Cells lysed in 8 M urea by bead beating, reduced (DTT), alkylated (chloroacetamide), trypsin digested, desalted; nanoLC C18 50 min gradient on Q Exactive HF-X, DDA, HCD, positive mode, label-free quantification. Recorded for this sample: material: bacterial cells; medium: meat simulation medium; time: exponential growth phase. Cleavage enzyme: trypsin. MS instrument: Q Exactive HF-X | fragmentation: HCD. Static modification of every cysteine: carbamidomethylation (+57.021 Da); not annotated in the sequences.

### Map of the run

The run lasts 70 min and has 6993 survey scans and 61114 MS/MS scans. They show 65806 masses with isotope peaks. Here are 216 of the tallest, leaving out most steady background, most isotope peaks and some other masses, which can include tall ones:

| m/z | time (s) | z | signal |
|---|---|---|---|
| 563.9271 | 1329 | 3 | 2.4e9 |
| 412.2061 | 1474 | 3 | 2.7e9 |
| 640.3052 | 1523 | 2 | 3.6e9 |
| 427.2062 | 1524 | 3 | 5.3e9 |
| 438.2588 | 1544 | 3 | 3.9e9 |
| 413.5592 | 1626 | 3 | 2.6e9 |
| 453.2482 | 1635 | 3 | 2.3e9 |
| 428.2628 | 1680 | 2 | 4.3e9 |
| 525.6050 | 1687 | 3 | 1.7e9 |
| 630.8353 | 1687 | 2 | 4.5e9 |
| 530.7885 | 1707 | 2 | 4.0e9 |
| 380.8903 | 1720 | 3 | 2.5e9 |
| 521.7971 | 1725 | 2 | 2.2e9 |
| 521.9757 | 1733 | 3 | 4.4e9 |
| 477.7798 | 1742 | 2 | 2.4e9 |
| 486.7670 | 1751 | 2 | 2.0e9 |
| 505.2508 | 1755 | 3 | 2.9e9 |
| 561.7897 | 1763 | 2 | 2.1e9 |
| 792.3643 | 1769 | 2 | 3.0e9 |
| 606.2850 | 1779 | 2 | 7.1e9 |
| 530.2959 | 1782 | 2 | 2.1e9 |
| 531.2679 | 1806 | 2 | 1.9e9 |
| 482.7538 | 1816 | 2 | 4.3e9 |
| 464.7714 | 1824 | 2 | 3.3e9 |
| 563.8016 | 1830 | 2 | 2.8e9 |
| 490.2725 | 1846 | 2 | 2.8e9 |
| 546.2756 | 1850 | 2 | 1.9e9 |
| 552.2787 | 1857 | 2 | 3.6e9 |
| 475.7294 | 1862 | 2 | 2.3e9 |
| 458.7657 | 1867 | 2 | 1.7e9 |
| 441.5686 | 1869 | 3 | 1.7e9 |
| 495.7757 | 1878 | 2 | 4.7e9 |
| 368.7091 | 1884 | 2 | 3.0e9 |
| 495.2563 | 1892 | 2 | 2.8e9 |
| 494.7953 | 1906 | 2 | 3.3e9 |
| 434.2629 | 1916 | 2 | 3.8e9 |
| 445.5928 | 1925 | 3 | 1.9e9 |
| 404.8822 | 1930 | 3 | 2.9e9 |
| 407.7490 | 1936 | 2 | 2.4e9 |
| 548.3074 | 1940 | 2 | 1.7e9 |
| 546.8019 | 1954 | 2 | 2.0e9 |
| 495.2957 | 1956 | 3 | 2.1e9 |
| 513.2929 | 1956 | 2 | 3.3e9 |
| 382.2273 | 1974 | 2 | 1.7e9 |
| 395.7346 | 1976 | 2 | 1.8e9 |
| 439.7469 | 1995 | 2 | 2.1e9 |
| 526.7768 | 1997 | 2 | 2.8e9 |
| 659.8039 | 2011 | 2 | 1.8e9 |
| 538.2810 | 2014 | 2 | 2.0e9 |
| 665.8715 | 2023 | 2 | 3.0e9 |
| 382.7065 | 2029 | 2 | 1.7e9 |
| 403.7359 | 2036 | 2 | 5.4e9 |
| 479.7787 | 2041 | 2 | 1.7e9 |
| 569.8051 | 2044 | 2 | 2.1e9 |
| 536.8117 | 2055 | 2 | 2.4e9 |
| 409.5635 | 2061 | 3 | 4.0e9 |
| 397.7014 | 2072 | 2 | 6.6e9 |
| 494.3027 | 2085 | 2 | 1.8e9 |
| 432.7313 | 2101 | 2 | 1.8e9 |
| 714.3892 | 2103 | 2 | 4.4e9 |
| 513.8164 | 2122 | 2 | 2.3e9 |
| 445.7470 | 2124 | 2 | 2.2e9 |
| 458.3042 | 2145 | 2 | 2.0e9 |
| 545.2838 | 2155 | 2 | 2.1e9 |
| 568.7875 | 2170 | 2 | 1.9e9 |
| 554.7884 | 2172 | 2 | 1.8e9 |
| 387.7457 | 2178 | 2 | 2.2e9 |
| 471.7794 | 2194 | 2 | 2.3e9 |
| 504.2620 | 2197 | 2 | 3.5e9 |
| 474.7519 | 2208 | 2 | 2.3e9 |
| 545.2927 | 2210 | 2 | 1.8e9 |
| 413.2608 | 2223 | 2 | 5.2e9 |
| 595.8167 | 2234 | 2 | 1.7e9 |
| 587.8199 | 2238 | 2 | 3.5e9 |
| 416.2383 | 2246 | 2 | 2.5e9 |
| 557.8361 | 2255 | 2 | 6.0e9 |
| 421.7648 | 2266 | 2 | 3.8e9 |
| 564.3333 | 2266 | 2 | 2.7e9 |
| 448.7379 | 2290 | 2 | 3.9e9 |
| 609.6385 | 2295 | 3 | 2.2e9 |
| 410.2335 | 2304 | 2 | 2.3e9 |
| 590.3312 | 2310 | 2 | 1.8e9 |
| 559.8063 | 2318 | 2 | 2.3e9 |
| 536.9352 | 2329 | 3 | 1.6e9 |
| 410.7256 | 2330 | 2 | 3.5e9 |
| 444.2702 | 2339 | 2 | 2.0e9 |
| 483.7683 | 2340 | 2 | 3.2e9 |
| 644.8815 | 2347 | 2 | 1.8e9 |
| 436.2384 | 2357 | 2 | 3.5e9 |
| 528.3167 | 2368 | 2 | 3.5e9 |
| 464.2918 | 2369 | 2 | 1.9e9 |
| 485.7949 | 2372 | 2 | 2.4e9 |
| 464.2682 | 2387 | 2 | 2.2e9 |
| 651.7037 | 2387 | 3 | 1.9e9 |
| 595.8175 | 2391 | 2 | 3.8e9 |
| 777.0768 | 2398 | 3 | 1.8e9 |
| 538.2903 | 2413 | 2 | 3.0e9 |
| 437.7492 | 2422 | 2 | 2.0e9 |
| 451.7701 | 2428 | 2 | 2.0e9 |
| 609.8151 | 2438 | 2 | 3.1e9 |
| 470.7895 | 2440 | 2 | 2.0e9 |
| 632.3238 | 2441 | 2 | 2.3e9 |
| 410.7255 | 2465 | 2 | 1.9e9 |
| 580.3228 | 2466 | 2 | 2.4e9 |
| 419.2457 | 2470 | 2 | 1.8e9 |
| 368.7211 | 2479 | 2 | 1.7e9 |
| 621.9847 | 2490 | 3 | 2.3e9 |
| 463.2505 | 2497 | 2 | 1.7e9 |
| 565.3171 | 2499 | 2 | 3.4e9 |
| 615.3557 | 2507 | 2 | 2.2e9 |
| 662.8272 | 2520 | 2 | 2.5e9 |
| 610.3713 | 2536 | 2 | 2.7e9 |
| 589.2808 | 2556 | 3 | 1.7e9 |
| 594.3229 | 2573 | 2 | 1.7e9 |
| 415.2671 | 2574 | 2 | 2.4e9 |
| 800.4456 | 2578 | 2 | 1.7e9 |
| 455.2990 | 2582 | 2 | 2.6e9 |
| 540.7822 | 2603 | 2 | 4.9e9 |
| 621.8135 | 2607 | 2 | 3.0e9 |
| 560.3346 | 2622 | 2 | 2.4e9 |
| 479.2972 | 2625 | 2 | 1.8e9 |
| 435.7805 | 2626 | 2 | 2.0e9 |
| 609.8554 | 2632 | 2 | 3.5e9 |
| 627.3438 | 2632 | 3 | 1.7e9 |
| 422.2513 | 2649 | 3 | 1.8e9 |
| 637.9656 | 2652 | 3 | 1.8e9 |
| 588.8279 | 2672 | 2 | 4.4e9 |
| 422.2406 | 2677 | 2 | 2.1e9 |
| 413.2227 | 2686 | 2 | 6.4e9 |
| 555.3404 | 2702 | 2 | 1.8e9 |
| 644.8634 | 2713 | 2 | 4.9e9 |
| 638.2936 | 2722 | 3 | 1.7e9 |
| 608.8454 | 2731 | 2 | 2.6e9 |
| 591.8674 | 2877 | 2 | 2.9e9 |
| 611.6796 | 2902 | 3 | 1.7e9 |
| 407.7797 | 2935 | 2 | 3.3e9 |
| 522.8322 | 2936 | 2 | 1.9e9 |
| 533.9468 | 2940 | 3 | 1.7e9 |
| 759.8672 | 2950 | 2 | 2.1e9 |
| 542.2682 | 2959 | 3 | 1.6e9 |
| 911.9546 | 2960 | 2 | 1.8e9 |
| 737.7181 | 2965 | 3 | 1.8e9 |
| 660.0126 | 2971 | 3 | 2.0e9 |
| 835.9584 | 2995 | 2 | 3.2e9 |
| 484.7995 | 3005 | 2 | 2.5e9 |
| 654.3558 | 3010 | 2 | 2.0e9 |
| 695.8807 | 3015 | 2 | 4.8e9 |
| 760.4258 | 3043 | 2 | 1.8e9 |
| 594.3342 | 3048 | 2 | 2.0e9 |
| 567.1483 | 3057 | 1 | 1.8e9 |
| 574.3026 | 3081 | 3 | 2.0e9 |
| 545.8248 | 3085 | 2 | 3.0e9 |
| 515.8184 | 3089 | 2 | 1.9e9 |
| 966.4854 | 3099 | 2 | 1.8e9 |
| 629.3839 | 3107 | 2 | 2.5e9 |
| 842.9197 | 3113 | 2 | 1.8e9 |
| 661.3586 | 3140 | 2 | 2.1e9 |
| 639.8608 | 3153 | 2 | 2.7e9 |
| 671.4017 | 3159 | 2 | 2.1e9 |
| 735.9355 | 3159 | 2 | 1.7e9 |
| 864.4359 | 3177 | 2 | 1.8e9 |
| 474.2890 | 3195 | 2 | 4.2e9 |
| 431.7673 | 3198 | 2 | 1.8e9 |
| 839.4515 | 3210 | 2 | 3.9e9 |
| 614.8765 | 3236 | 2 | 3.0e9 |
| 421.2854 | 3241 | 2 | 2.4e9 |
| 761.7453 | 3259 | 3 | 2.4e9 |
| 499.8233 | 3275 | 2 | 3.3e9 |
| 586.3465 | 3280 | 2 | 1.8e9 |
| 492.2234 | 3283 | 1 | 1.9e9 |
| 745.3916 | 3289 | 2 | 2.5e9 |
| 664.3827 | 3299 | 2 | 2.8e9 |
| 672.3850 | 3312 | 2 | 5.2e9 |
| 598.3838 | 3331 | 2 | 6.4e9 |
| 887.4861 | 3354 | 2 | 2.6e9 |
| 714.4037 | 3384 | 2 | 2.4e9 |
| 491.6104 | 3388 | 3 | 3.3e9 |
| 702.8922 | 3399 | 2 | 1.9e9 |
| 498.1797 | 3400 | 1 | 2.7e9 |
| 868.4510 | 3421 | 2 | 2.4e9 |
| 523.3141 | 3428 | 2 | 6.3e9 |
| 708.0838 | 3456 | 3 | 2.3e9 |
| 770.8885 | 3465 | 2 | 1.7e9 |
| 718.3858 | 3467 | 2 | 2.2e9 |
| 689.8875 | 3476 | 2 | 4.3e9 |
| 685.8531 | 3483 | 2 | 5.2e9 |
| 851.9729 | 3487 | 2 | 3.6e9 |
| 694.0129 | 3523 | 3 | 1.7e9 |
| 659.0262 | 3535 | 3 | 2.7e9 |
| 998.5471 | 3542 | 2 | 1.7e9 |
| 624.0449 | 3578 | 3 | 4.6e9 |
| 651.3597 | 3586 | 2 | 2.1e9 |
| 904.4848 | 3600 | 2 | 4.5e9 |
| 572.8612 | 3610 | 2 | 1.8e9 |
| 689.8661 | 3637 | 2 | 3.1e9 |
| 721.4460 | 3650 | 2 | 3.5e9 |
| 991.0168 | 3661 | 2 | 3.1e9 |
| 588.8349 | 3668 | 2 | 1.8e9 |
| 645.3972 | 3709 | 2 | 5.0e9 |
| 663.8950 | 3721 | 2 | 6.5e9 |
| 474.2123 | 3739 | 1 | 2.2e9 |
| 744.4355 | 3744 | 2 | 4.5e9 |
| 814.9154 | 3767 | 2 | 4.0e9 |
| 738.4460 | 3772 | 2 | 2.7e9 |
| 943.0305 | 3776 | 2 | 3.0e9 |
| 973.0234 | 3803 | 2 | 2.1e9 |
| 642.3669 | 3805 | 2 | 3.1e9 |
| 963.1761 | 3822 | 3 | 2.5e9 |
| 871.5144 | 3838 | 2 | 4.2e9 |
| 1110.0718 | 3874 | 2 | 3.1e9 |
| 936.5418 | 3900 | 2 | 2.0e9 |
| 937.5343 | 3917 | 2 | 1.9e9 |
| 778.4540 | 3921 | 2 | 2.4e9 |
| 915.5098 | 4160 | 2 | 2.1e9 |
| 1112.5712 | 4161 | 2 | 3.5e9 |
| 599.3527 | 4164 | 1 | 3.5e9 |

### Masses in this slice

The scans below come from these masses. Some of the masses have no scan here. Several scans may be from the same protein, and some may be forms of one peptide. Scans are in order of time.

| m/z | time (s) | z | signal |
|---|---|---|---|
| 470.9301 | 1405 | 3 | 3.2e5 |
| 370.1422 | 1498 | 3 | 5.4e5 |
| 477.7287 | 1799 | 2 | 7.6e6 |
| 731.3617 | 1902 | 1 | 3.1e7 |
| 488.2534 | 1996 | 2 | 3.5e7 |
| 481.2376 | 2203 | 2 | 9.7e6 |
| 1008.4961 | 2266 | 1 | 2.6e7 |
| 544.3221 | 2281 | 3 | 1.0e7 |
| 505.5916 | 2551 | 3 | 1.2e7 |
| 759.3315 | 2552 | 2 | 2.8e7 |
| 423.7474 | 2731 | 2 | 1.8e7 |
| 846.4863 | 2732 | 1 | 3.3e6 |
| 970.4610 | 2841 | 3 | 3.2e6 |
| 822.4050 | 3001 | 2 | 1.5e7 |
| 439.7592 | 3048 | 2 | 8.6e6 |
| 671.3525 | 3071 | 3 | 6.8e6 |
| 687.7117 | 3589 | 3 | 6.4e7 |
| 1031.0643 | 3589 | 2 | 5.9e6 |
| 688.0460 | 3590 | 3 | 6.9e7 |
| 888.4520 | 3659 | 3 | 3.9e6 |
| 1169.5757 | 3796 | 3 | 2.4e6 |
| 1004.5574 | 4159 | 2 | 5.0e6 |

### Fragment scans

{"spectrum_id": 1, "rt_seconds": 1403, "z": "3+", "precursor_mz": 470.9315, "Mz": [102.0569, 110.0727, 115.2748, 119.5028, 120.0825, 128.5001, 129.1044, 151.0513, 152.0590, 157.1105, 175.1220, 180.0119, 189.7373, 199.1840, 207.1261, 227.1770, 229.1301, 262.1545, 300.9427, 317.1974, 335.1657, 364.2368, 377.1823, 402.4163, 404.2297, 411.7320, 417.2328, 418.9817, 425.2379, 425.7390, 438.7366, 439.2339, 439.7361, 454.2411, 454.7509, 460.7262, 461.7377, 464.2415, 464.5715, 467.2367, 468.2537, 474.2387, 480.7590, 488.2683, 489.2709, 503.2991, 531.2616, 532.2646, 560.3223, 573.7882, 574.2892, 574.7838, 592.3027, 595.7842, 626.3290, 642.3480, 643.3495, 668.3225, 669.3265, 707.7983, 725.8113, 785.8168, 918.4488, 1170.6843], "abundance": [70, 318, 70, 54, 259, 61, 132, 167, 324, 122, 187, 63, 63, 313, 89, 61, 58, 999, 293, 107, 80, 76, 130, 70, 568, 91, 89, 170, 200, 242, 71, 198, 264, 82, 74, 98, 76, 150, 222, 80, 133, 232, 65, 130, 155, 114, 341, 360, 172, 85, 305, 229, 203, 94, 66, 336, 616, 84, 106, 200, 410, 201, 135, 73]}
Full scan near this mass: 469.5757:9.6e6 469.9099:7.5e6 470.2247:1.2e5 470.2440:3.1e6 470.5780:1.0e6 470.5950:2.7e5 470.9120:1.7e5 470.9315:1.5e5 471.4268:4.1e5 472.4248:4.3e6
Annotated peaks: 175.1220 (y1 +R) | 317.1974 (y3 +AA) | 404.2297 (y4 +S) | 503.2991 (y5 +V) | 560.3223 (y6 +G) | 918.4488 (y9 +N(deam)NE) | 592.3027 (y11(2+) +HK) | 227.1770 (b2 +LI) | 364.2368 (b3 +H) | 454.2411 (b8(2+)) | 157.1105 (y1-H2O) | 229.1301 (y2-NH3) | 199.1840 (a2) | 102.0569 (E immonium) | 110.0727 (H immonium)
Proposed peptide: LIHKN(deam)NEGVSAAR via the M+1 peak
Estimated probability: 0.50
Could also be: LIHKNN(deam)EGVSAAR via the M+1 peak [0.35]

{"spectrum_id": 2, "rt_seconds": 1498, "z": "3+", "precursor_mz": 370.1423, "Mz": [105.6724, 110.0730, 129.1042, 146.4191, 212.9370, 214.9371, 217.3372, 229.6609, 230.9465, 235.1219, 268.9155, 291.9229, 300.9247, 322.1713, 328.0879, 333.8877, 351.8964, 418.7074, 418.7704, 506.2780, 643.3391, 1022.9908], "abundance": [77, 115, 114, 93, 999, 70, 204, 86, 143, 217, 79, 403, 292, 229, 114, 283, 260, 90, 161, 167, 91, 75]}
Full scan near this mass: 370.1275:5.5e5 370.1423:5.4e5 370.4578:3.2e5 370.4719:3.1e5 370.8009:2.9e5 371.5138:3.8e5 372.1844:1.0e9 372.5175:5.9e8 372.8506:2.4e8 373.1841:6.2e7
Annotated peaks: none
Proposed peptide: no reliable match

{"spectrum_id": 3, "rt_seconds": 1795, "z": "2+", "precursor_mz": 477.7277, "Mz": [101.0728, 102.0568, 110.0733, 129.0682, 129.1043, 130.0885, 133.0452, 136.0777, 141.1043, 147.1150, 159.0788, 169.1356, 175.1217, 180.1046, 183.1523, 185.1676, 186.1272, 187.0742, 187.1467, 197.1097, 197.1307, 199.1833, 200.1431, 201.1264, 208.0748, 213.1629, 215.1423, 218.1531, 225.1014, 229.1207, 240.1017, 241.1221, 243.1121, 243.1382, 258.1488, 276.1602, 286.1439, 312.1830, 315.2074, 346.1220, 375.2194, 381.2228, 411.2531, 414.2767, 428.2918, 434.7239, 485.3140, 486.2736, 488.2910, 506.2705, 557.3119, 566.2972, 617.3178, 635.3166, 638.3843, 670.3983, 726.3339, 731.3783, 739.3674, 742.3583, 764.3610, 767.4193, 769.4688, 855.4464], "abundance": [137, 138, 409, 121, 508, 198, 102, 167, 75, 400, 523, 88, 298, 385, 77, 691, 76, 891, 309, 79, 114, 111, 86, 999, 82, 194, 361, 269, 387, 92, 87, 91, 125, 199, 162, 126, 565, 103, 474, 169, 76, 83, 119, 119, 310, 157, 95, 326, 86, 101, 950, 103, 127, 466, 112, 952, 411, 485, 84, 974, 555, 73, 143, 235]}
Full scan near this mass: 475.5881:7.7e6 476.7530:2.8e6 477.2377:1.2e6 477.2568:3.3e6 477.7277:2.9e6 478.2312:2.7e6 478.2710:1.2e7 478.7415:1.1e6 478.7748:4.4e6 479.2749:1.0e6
Annotated peaks: 147.1150 (y1 +K) | 218.1531 (y2 +A) | 381.2228 (y3 +Y) | 566.2972 (y5 +NA) | 726.3339 (y6 +C) | 229.1207 (b2 +DI) | 129.1043 (y1-H2O) | 130.0885 (y1-NH3) | 200.1431 (y2-H2O) | 201.1264 (a2) | 133.0452 (C(cam) immonium) | 136.0777 (Y immonium)
Proposed peptide: DICNAYAK
Estimated probability: 0.90

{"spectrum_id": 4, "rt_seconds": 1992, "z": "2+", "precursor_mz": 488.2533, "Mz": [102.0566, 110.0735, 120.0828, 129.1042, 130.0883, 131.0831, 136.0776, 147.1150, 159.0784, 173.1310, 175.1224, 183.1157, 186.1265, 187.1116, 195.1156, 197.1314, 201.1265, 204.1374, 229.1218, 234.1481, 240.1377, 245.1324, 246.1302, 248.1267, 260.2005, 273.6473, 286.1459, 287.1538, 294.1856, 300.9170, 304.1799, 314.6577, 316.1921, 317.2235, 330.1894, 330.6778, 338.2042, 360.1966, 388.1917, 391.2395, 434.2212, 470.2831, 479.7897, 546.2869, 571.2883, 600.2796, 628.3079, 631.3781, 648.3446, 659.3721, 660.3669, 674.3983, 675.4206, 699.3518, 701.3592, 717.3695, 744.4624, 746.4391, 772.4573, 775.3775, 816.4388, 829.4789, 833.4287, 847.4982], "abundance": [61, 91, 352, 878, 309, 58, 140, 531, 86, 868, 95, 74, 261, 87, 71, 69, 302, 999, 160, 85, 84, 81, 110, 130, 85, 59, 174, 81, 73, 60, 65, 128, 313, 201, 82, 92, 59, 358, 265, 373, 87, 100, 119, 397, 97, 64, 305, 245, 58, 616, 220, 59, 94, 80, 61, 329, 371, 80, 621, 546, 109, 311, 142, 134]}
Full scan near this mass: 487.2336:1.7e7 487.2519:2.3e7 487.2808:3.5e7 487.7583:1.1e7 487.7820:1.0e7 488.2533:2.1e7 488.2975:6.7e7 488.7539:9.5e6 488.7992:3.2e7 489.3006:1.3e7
Annotated peaks: 175.1224 (y1 +R) | 434.2212 (y3 +QM) | 571.2883 (y4 +H) | 286.1459 (y4(2+)) | 628.3079 (y5 +G) | 314.6577 (y5(2+)) | 775.3775 (y6 +F) | 388.1917 (y6(2+)) | 201.1265 (b2 +SI) | 183.1157 (b2-H2O) | 330.1894 (b3-H2O) | 173.1310 (a2) | 110.0735 (H immonium) | 120.0828 (F immonium)
Proposed peptide: SIFGHQMR
Estimated probability: 0.98

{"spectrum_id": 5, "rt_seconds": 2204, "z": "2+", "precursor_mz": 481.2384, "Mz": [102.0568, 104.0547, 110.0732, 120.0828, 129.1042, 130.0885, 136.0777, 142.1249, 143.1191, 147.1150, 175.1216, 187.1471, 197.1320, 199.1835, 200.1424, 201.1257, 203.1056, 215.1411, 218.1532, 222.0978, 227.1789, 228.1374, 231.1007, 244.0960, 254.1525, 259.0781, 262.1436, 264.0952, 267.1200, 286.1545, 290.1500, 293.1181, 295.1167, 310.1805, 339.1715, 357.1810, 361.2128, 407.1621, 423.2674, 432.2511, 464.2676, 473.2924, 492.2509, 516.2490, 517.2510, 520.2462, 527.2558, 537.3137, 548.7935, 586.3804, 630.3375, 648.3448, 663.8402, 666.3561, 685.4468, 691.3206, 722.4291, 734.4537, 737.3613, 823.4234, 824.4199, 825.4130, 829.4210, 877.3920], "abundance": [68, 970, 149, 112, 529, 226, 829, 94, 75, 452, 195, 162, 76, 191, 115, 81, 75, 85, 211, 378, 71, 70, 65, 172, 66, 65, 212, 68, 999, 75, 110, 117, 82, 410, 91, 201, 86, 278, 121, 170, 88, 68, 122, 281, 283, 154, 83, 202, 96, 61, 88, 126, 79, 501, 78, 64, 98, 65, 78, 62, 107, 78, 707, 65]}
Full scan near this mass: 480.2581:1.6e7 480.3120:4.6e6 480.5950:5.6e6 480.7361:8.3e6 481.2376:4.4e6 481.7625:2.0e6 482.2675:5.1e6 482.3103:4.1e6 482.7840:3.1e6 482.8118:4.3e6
Annotated peaks: 147.1150 (y1 +K) | 310.1805 (y2 +Y) | 423.2674 (y3 +L) | 537.3137 (y4 +N) | 666.3561 (y5 +E) | 829.4210 (y6 +Y) | 295.1167 (b2 +MY) | 129.1042 (y1-H2O) | 130.0885 (y1-NH3) | 648.3448 (y5-H2O) | 267.1200 (a2) | 200.1424 (internal NL-CO) | 228.1374 (internal NL) | 244.0960 (internal EN) | 293.1181 (internal YE) | 339.1715 (internal ENL-H2O) | 357.1810 (internal ENL) | 407.1621 (internal YEN) | 520.2462 (internal YENL) | 102.0568 (E immonium) | 104.0547 (M immonium) | 136.0777 (Y immonium)
Proposed peptide: MYENLYK via the M+1 peak
Estimated probability: 0.99

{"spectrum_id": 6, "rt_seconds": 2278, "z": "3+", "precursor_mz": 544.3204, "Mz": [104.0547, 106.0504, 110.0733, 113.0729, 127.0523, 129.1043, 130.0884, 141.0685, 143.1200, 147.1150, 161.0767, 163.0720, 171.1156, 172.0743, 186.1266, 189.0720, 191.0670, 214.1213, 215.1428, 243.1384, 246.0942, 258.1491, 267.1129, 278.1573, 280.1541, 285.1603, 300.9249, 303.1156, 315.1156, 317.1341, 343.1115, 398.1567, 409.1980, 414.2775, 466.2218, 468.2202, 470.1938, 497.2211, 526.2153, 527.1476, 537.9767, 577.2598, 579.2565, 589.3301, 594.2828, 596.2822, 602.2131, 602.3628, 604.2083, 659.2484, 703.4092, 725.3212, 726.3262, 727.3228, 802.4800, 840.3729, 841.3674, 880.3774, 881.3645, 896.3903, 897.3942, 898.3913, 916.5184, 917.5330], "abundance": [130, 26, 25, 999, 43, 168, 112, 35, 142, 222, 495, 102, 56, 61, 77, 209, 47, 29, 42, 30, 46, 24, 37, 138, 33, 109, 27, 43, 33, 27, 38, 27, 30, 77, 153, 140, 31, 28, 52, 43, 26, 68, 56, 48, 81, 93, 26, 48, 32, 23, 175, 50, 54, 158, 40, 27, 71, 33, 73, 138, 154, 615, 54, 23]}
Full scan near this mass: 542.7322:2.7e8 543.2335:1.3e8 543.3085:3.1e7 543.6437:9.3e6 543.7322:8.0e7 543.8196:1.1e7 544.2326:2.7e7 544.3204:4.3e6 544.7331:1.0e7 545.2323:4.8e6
Annotated peaks: none
Proposed peptide: no peptide assigned

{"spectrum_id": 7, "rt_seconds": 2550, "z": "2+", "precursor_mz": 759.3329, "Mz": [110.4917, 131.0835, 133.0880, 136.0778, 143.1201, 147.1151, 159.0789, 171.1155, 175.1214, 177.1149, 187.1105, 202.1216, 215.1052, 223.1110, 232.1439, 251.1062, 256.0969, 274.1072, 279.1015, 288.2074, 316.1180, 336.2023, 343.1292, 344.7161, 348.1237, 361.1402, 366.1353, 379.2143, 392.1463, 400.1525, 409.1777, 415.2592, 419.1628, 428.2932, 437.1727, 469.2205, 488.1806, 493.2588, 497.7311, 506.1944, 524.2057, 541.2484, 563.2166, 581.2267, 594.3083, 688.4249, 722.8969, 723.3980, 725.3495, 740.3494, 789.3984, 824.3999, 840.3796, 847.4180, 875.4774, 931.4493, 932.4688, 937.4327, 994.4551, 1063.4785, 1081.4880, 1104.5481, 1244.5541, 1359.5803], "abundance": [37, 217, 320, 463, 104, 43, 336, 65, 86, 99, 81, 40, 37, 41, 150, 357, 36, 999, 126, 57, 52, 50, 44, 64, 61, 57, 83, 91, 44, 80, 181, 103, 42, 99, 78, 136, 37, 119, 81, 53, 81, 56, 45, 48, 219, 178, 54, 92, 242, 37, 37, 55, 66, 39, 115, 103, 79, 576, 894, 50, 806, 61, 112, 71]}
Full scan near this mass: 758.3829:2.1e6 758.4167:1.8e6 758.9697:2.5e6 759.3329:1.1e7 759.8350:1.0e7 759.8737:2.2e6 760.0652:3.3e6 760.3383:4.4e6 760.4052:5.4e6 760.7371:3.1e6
Annotated peaks: 175.1214 (y1 +R) | 232.1439 (y2 +G) | 379.2143 (y3 +F) | 493.2588 (y4 +N) | 594.3083 (y5 +T) | 725.3495 (y6 +M) | 840.3796 (y7 +D) | 937.4327 (y8 +P) | 469.2205 (y8(2+)) | 994.4551 (y9 +G) | 497.7311 (y9(2+)) | 1081.4880 (y10 +S) | 541.2484 (y10(2+)) | 1244.5541 (y11 +Y) | 1359.5803 (y12 +D) | 159.0789 (b2 +SA) | 274.1072 (b3 +D) | 437.1727 (b4 +Y) | 524.2057 (b5 +S) | 581.2267 (b6 +G) | 1063.4785 (y10-H2O) | 256.0969 (b3-H2O) | 419.1628 (b4-H2O) | 506.1944 (b5-H2O) | 563.2166 (b6-H2O) | 131.0835 (a2) | 409.1777 (a4) | 223.1110 (internal YS-CO) | 251.1062 (internal YS) | 279.1015 (internal DY) | 348.1237 (internal DYS-H2O) | 366.1353 (internal DYS) | 136.0778 (Y immonium)
Proposed peptide: SADYSGPDMTNFGR
Estimated probability: 0.99

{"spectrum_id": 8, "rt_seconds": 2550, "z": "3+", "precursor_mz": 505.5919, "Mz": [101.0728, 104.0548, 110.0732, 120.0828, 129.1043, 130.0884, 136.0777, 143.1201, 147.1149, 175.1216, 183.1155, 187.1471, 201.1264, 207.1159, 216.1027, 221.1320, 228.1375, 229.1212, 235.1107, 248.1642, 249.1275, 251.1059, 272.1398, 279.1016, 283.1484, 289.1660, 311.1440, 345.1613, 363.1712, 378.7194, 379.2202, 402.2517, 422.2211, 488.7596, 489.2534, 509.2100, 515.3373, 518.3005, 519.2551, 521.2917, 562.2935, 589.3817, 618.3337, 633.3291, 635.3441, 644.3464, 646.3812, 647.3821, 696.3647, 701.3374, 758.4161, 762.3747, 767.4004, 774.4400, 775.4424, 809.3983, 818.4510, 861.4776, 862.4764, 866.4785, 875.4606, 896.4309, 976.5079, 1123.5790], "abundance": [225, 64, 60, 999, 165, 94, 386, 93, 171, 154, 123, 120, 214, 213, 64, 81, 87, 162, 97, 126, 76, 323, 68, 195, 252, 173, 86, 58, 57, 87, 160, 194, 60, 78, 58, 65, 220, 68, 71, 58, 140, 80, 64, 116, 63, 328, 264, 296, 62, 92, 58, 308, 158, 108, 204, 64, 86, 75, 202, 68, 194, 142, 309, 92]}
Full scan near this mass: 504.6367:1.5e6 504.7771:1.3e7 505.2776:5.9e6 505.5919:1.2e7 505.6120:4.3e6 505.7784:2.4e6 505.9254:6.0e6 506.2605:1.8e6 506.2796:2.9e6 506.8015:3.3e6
Annotated peaks: 147.1149 (y1 +K) | 518.3005 (y4 +NKE) | 633.3291 (y5 +D) | 762.3747 (y6 +E) | 875.4606 (y7 +I) | 976.5079 (y8 +T) | 488.7596 (y8(2+)) | 1123.5790 (y9 +F) | 562.2935 (y9(2+)) | 701.3374 (y11(2+) +DY) | 229.1212 (b2 +ID) | 129.1043 (y1-H2O) | 130.0884 (y1-NH3) | 201.1264 (a2) | 120.0828 (F immonium) | 136.0777 (Y immonium)
Proposed peptide: IDYFTIEDNKEK
Estimated probability: 0.99
Probable second peptide in the scan: FSQMLLNR (2+, m/z 504.78): 175.1216 (y1) | 235.1107 (b2) | 289.1660 (y2) | 363.1712 (b3) | 402.2517 (y3) | 515.3373 (y4) | 646.3812 (y5) | 774.4400 (y6) | 861.4776 (y7)

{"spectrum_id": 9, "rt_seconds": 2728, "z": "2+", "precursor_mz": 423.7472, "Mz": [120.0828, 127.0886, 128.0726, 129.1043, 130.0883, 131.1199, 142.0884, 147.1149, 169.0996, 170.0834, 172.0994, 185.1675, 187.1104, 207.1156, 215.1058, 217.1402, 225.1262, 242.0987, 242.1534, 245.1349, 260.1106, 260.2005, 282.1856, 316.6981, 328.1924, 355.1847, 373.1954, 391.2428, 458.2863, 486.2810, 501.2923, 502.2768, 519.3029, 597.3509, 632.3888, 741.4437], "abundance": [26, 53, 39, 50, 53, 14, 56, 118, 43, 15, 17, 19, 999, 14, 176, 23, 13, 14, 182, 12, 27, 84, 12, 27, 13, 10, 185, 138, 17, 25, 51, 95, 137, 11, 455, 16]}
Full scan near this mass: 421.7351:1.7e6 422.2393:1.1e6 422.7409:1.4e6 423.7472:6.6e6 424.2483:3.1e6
Annotated peaks: 147.1149 (y1 +K) | 260.2005 (y2 +I) | 391.2428 (y3 +M) | 519.3029 (y4 +Q) | 632.3888 (y5 +I) | 316.6981 (y5(2+)) | 215.1058 (b2 +DV) | 328.1924 (b3 +I) | 129.1043 (y1-H2O) | 130.0883 (y1-NH3) | 501.2923 (y4-H2O) | 502.2768 (y4-NH3) | 187.1104 (a2) | 217.1402 (internal MI-CO) | 242.1534 (internal IQ) | 245.1349 (internal MI) | 260.1106 (internal QM) | 373.1954 (internal IQM) | 486.2810 (internal IQMI)
Proposed peptide: DVIQMIK
Estimated probability: 0.99

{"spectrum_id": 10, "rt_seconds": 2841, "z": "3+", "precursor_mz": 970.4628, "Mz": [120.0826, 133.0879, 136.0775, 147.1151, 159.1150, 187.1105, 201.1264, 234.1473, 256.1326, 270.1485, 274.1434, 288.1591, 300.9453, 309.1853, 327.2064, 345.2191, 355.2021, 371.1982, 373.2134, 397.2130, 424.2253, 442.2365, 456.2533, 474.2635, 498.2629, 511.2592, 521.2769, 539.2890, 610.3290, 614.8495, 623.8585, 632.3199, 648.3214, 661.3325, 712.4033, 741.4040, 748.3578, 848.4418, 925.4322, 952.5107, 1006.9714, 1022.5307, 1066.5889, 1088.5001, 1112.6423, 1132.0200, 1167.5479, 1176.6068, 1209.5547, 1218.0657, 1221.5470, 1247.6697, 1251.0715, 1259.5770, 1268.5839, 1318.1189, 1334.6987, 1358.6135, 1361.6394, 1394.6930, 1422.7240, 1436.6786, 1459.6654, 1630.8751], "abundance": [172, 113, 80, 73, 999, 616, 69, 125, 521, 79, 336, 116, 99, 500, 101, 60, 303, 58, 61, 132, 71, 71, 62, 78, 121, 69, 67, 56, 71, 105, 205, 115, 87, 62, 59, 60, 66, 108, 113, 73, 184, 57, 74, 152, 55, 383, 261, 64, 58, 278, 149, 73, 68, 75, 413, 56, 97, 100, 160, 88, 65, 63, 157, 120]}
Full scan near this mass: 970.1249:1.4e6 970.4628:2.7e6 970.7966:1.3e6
Annotated peaks: 147.1151 (y1 +K) | 234.1473 (y2 +S) | 397.2130 (y3 +Y) | 498.2629 (y4 +T) | 661.3325 (y5 +Y) | 748.3578 (y6 +S) | 1221.5470 (y11) | 1358.6135 (y12 +H) | 1459.6654 (y13 +T) | 925.4322 (y16(2+) +NYI) | 1006.9714 (y17(2+) +Y) | 1088.5001 (y18(2+) +Y) | 1132.0200 (y19(2+) +S) | 1167.5479 (y20(2+) +A) | 1218.0657 (y21(2+) +T) | 1268.5839 (y22(2+) +T) | 1318.1189 (y23(2+) +V) | 1361.6394 (y24(2+) +S) | 187.1105 (b2 +SV) | 274.1434 (b3 +S) | 373.2134 (b4 +V) | 474.2635 (b5 +T) | 1209.5547 (y21-NH3(2+)) | 1259.5770 (y22-H2O(2+)) | 256.1326 (b3-H2O) | 355.2021 (b4-H2O) | 456.2533 (b5-H2O) | 159.1150 (a2) | 345.2191 (a4) | 201.1264 (internal VT) | 270.1485 (internal SVT-H2O) | 288.1591 (internal SVT) | 136.0775 (Y immonium)
Proposed peptide: SVSVTTASYYNYITHGNNSTSYTYSK via the M+1 peak
Estimated probability: 0.99

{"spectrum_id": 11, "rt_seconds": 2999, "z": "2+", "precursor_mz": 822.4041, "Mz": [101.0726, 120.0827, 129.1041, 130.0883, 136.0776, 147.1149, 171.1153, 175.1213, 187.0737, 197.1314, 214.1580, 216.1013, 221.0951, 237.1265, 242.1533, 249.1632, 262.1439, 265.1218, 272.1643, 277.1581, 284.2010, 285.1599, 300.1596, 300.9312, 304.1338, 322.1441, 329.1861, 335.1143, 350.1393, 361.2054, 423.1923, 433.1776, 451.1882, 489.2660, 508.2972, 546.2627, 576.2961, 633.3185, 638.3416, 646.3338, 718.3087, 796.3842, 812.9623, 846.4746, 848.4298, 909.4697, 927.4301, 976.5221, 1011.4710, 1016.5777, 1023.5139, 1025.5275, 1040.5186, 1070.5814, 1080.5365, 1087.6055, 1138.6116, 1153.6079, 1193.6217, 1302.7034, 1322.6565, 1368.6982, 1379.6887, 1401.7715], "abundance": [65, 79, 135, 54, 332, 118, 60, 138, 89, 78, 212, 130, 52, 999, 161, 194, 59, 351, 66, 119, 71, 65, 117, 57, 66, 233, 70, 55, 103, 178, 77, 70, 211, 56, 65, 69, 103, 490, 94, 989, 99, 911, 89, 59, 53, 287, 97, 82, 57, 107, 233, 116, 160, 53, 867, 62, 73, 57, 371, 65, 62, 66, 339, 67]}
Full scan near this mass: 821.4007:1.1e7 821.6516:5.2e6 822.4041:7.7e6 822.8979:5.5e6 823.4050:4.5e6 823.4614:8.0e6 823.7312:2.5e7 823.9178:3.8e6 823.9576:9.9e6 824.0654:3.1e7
Annotated peaks: 175.1213 (y1 +R) | 361.2054 (y2 +W) | 489.2660 (y3 +Q) | 576.2961 (y4 +S) | 633.3185 (y5 +G) | 796.3842 (y6 +Y) | 909.4697 (y7 +I) | 1023.5139 (y8 +N) | 1080.5365 (y9 +G) | 1193.6217 (y10 +L) | 1322.6565 (y11 +E) | 1379.6887 (y12 +G) | 265.1218 (b2 +TY) | 322.1441 (b3 +G) | 451.1882 (b4 +E) | 848.4298 (b8) | 304.1338 (b3-H2O) | 433.1776 (b4-H2O) | 546.2627 (b5-H2O) | 718.3087 (b7-NH3) | 237.1265 (a2) | 423.1923 (a4) | 171.1153 (internal LG) | 187.0737 (internal GE) | 216.1013 (internal SQ) | 221.0951 (internal YG) | 249.1632 (internal IY-CO) | 277.1581 (internal IY) | 285.1599 (internal LGN) | 300.1596 (internal GEL) | 350.1393 (internal YGE) | 101.0726 (Q immonium) | 136.0776 (Y immonium)
Proposed peptide: TYGELGNIYGSQWR
Estimated probability: 0.99

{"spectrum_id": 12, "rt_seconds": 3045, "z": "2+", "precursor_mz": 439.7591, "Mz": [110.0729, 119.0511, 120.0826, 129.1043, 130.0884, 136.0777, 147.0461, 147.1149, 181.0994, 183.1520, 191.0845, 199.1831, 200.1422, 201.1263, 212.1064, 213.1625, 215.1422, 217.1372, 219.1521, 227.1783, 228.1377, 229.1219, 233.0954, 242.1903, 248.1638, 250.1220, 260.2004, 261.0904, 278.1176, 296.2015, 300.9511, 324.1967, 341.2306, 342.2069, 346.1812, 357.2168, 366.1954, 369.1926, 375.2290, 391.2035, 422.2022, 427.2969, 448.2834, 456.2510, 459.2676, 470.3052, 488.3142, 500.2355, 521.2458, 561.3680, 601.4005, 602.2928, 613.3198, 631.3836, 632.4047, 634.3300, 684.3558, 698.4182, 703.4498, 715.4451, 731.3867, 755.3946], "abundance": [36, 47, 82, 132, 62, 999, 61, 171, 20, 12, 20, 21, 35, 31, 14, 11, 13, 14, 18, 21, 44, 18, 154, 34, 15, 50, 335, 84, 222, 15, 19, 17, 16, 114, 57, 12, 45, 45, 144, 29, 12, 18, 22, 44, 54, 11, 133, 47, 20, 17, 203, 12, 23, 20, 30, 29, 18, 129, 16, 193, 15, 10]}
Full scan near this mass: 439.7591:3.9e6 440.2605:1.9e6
Annotated peaks: 147.1149 (y1 +K) | 260.2004 (y2 +L) | 375.2290 (y3 +D) | 488.3142 (y4 +L) | 601.4005 (y5 +L) | 715.4451 (y6 +N) | 278.1176 (b2 +YN) | 391.2035 (b3 +L) | 129.1043 (y1-H2O) | 130.0884 (y1-NH3) | 242.1903 (y2-H2O) | 357.2168 (y3-H2O) | 470.3052 (y4-H2O) | 698.4182 (y6-NH3) | 261.0904 (b2-NH3) | 602.2928 (b5-NH3) | 250.1220 (a2) | 199.1831 (internal LL-CO) | 200.1422 (internal NL-CO) | 201.1263 (internal LD-CO) | 227.1783 (internal LL) | 228.1377 (internal NL) | 229.1219 (internal LD) | 342.2069 (internal LLD) | 456.2510 (internal NLLD) | 136.0777 (Y immonium)
Proposed peptide: YNLLDLK
Estimated probability: 0.99

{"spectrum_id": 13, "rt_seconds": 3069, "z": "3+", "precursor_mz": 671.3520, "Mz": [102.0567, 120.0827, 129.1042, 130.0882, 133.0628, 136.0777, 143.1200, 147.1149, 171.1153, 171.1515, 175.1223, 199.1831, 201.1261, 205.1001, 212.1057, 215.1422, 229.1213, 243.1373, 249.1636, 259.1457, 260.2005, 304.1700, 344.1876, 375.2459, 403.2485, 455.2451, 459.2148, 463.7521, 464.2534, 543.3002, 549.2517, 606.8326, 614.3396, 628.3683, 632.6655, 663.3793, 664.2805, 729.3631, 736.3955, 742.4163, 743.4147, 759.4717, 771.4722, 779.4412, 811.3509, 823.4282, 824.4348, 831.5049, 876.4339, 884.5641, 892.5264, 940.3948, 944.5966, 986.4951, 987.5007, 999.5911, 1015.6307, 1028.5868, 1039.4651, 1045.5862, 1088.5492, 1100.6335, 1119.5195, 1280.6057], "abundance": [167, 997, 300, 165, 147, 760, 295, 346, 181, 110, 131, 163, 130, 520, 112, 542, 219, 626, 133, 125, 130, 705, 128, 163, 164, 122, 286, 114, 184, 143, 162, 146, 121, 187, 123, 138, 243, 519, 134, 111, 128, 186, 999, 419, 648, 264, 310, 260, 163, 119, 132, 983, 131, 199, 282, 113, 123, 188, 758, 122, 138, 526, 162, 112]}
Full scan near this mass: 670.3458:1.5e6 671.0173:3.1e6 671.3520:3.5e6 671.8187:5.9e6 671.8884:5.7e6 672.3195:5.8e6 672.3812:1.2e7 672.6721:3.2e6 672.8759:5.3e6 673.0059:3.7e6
Annotated peaks: 147.1149 (y1 +K) | 260.2005 (y2 +L) | 779.4412 (y6) | 892.5264 (y7 +I) | 543.3002 (b5) | 614.3396 (b6 +A) | 729.3631 (b7 +D) | 876.4339 (b8 +F) | 1119.5195 (b10 +NE) | 129.1042 (y1-H2O) | 130.0882 (y1-NH3) | 102.0567 (E immonium) | 120.0827 (F immonium) | 136.0777 (Y immonium)
Proposed peptide: RAVTDADFNEIYQVELK via the M+1 peak
Estimated probability: 0.90

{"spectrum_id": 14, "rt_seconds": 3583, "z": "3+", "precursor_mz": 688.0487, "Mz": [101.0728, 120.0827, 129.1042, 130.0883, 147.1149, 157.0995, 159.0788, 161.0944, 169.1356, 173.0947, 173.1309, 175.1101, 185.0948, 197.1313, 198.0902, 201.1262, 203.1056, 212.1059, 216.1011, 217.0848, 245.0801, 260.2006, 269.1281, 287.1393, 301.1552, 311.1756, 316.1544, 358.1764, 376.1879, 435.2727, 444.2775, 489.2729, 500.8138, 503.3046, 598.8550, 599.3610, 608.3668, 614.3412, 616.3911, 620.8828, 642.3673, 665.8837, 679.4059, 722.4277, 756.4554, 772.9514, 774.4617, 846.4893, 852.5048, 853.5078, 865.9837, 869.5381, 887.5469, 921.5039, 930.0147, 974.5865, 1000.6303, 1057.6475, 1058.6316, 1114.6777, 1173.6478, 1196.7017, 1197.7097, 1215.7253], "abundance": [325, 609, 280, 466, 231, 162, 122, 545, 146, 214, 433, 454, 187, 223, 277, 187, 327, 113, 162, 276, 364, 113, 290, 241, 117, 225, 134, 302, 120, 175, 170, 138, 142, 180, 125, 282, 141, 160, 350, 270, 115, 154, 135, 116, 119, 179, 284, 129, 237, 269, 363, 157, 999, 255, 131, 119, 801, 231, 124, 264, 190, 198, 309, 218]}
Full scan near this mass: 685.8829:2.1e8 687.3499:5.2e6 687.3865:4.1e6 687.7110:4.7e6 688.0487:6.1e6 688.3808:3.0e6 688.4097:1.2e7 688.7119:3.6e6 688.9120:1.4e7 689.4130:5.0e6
Annotated peaks: 147.1149 (y1 +K) | 260.2006 (y2 +I) | 846.4893 (y7) | 974.5865 (y8 +K) | 1215.7253 (y10 +QL) | 608.3668 (y10(2+)) | 665.8837 (y11(2+) +D) | 722.4277 (y12(2+) +I) | 772.9514 (y13(2+) +T) | 865.9837 (y15(2+) +GE) | 930.0147 (y16(2+) +Q) | 203.1056 (b2 +TT) | 129.1042 (y1-H2O) | 130.0883 (y1-NH3) | 1197.7097 (y10-H2O) | 599.3610 (y10-H2O(2+)) | 921.5039 (y16-NH3(2+)) | 185.0948 (b2-H2O) | 175.1101 (a2) | 269.1281 (internal TQG-H2O) | 287.1393 (internal TQG) | 101.0728 (Q immonium)
Proposed peptide: TTQGETIDQLKDVIQMIK via the M+1 peak
Estimated probability: 0.99

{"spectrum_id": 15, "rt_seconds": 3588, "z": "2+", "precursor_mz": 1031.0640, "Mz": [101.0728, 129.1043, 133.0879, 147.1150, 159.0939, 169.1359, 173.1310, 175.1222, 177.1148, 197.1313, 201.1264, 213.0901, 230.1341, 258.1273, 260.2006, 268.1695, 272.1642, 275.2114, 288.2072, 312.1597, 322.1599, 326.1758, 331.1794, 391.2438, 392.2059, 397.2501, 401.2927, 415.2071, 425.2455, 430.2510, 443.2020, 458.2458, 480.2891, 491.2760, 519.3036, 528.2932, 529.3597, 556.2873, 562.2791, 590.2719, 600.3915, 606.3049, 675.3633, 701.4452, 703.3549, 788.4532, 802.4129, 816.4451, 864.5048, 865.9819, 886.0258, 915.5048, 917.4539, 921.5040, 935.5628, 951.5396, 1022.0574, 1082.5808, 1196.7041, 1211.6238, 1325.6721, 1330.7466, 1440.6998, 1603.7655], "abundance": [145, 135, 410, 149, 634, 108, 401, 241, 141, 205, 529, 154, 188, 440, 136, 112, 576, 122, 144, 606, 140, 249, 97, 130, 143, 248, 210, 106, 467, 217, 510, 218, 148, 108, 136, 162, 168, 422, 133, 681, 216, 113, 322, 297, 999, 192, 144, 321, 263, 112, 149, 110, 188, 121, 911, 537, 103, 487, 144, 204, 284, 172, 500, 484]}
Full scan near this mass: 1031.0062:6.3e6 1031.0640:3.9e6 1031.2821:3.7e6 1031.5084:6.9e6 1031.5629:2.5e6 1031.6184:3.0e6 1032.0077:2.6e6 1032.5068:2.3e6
Against scan 9, this peptide measures about 1214.63 Da heavier. Recurring here: scan 9's y1, y2, y3 and y4.
Annotated peaks: 147.1150 (y1 +K) | 260.2006 (y2 +I) | 391.2438 (y3 +M) | 519.3036 (y4 +Q) | 865.9819 (y15(2+)) | 129.1043 (y1-H2O) | 921.5040 (y16-NH3(2+)) | 1022.0574 (p-H2O(2+)) | 101.0728 (Q immonium)
Proposed peptide: TTQGETIDQLKDVIQMIK
Estimated probability: 0.90
Probable second peptide in the scan: TVAWYDNEMSYTAQLIR (2+, m/z 1031.00): 175.1222 (y1) | 201.1264 (b2) | 272.1642 (b3) | 288.2072 (y2) | 401.2927 (y3) | 458.2458 (b4) | 600.3915 (y5) | 701.4452 (y6) | 864.5048 (y7) | 951.5396 (y8) | 1082.5808 (y9) | 1211.6238 (y10) | 1325.6721 (y11) | 1440.6998 (y12) | 1603.7655 (y13)

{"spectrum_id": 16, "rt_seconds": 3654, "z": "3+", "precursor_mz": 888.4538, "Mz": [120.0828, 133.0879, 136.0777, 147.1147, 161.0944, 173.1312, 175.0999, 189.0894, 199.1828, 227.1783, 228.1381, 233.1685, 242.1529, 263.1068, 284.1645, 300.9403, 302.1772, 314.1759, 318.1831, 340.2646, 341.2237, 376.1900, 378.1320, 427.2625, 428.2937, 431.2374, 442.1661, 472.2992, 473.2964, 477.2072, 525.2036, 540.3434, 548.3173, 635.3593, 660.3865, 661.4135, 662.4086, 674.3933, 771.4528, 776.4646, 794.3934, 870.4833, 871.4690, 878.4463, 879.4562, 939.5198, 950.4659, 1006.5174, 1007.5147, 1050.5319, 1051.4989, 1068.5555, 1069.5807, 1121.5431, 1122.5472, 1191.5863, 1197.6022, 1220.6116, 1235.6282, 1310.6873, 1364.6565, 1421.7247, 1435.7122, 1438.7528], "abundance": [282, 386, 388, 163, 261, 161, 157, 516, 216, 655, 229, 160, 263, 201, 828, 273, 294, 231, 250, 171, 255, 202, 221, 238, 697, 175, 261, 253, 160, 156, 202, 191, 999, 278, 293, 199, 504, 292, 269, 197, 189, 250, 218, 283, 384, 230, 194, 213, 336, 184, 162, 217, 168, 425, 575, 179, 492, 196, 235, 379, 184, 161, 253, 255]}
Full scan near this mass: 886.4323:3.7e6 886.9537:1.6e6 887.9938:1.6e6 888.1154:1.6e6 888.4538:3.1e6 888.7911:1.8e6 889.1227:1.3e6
Annotated peaks: 147.1147 (y1 +K) | 428.2937 (y4 +PAI) | 662.4086 (y6 +PH) | 776.4646 (y7 +N) | 939.5198 (y8 +Y) | 1068.5555 (y9 +E) | 1197.6022 (y10 +E) | 1310.6873 (y11 +I) | 1438.7528 (y12 +Q) | 189.0894 (b2 +TS) | 302.1772 (b3 +I) | 548.3173 (y5-NH3) | 1421.7247 (y12-NH3) | 284.1645 (b3-H2O) | 431.2374 (b4-H2O) | 161.0944 (a2) | 376.1900 (internal IFD) | 378.1320 (internal DFD) | 477.2072 (internal DFDV) | 525.2036 (internal FDFD) | 120.0828 (F immonium) | 136.0777 (Y immonium)
Proposed peptide: TSIFDFDVADIQIEEYNPHPAIK via the M+1 peak
Estimated probability: 0.90

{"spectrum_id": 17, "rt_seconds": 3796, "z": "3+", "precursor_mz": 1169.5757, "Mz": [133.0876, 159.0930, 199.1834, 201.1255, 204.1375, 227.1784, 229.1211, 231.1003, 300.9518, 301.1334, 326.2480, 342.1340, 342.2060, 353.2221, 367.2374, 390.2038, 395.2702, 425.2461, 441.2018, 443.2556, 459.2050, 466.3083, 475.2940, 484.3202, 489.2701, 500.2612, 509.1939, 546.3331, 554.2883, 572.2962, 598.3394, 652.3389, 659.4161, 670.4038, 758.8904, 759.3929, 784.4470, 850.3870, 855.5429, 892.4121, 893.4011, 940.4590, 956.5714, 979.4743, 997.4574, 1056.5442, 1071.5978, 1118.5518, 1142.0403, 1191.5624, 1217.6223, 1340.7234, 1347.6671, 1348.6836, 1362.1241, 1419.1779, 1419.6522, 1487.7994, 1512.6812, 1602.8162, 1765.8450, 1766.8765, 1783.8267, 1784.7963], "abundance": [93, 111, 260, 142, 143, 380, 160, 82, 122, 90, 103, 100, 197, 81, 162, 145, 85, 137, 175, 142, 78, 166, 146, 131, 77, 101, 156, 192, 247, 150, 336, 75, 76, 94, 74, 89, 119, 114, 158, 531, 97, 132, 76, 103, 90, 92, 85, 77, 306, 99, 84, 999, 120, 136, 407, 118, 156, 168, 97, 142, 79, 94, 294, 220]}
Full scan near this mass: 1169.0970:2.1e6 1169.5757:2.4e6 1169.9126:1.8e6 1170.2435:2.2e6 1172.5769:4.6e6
Annotated peaks: 204.1375 (y2 +GK) | 390.2038 (y4 +AD) | 489.2701 (y5 +V) | 652.3389 (y6 +Y) | 1783.8267 (y15) | 892.4121 (y15(2+)) | 1142.0403 (y20(2+)) | 227.1784 (b2 +LI) | 326.2480 (b3 +V) | 484.3202 (b5 +SA) | 670.4038 (b6 +W) | 784.4470 (b7 +N) | 395.2702 (b4-H2O) | 466.3083 (b5-H2O) | 1419.1779 (b25-H2O(2+)) | 199.1834 (a2) | 342.1340 (internal PED) | 441.2018 (internal PEDV) | 459.2050 (internal SAWN) | 500.2612 (internal PSMAL) | 159.0930 (W immonium)
Proposed peptide: LIVSAWNPEDVPSMALPPCHSMFQFYVADGK
Estimated probability: 0.90
Probable second peptide in the scan: DLLTEYDFPGDDTPVIAGSALK (2+, m/z 1169.10): 229.1211 (b2) | 342.2060 (b3) | 443.2556 (b4) | 475.2940 (y5) | 546.3331 (y6) | 572.2962 (b5) | 659.4161 (y7) | 855.5429 (y9) | 1340.7234 (y14) | 1487.7994 (y15) | 1602.8162 (y16)

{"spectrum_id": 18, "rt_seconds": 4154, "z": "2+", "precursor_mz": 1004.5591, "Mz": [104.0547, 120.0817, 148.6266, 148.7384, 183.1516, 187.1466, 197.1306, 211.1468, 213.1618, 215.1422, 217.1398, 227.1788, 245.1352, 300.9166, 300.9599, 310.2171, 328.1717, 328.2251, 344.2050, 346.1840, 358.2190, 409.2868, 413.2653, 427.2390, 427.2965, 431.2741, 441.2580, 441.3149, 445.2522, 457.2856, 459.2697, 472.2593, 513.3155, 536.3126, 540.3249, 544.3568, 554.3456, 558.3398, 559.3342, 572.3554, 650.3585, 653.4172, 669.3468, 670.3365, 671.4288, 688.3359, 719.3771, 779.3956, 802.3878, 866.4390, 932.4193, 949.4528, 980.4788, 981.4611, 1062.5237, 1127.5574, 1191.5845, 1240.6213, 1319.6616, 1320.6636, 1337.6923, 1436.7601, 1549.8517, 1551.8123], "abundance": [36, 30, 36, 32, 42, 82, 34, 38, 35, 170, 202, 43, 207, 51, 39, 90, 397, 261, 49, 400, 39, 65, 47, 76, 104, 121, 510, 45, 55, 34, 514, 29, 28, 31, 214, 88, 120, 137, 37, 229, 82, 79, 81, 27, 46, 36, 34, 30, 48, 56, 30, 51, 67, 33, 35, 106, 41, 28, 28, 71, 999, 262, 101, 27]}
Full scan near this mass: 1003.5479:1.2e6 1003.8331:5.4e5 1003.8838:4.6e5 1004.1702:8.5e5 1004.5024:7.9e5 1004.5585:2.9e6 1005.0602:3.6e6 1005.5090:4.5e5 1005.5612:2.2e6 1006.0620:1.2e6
Annotated peaks: 536.3126 (y4) | 650.3585 (y5 +N) | 779.3956 (y6 +E) | 866.4390 (y7 +S) | 980.4788 (y8 +N) | 1127.5574 (y9 +F) | 1240.6213 (y10 +I) | 1337.6923 (y11 +P) | 669.3468 (y11(2+)) | 1436.7601 (y12 +V) | 1549.8517 (y13 +I) | 245.1352 (b2 +MI) | 346.1840 (b3 +T) | 459.2697 (b4 +I) | 572.3554 (b5 +I) | 671.4288 (b6 +V) | 1319.6616 (y11-H2O) | 1320.6636 (y11-NH3) | 328.1717 (b3-H2O) | 441.2580 (b4-H2O) | 554.3456 (b5-H2O) | 653.4172 (b6-H2O) | 217.1398 (a2) | 431.2741 (a4) | 544.3568 (a5) | 183.1516 (internal PI-CO) | 187.1466 (internal IT-CO) | 197.1306 (internal VP) | 211.1468 (internal PI) | 213.1618 (internal IV) | 215.1422 (internal IT) | 227.1788 (internal II) | 310.2171 (internal IVP) | 328.2251 (internal ITI) | 358.2190 (internal PIF) | 427.2965 (internal TIIV) | 441.3149 (internal ITII) | 457.2856 (internal VPIF) | 472.2593 (internal PIFN) | 688.3359 (internal PIFNSE) | 104.0547 (M immonium) | 120.0817 (F immonium)
Proposed peptide: MITIIVPIFNSENFLEK
Estimated probability: 0.99

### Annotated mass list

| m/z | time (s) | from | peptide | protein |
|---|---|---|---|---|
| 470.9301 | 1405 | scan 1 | LIHKN(deam)NEGVSAAR via the M+1 peak (uncertain) | Glycosyltransferase 2-like domain-containing protein (A0A2R7ZYX1) |
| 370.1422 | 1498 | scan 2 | unknown | - |
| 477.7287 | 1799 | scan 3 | DICNAYAK | Glycosyltransferase 2-like domain-containing protein (A0A2R7ZYX1) |
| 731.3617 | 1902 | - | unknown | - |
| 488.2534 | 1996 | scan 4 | SIFGHQMR | thyA |
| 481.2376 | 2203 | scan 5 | MYENLYK via the M+1 peak | Glycosyltransferase 2-like domain-containing protein (A0A2R7ZYX1) |
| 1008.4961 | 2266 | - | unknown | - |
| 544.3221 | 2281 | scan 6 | unknown | - |
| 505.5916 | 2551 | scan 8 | IDYFTIEDNKEK | Glycosyltransferase 2-like domain-containing protein (A0A2R7ZYX1) |
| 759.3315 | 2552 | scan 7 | SADYSGPDMTNFGR | thyA |
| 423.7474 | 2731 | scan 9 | DVIQMIK | thyA |
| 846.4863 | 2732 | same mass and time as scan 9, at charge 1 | DVIQMIK | thyA |
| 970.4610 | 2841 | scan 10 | SVSVTTASYYNYITHGNNSTSYTYSK via the M+1 peak | Glycosyltransferase 2-like domain-containing protein (A0A2R7ZYX1) |
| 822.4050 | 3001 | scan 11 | TYGELGNIYGSQWR | thyA |
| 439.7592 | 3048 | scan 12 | YNLLDLK | Glycosyltransferase 2-like domain-containing protein (A0A2R7ZYX1) |
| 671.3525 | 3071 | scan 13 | RAVTDADFNEIYQVELK via the M+1 peak | thyA |
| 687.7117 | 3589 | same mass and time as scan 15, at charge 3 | TTQGETIDQLKDVIQMIK | thyA |
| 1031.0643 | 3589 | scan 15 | TTQGETIDQLKDVIQMIK | thyA |
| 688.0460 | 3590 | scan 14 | TTQGETIDQLKDVIQMIK via the M+1 peak | thyA |
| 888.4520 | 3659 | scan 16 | TSIFDFDVADIQIEEYNPHPAIK via the M+1 peak | thyA |
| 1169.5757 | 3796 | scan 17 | LIVSAWNPEDVPSMALPPCHSMFQFYVADGK | thyA |
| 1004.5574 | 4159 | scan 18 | MITIIVPIFNSENFLEK | Glycosyltransferase 2-like domain-containing protein (A0A2R7ZYX1) |

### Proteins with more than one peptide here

- Scans 1, 3, 5, 8, 10, 12 and 18: 7 peptides of Glycosyltransferase 2-like domain-containing protein (CKN69_01965, A0A2R7ZYX1). These scans cover residues 1-17, 45-52, 59-71, 96-102, 128-139, 193-218 and 281-287 of its 315 residues.
- Scans 4, 7, 9, 11, 13, 14, 15, 16 and 17: 8 peptides of Thymidylate synthase (thyA, A0A5F0MC67). These scans cover residues 29-36, 92-122, 137-150, 154-171, 179-209 and 288-310 of its 315 residues.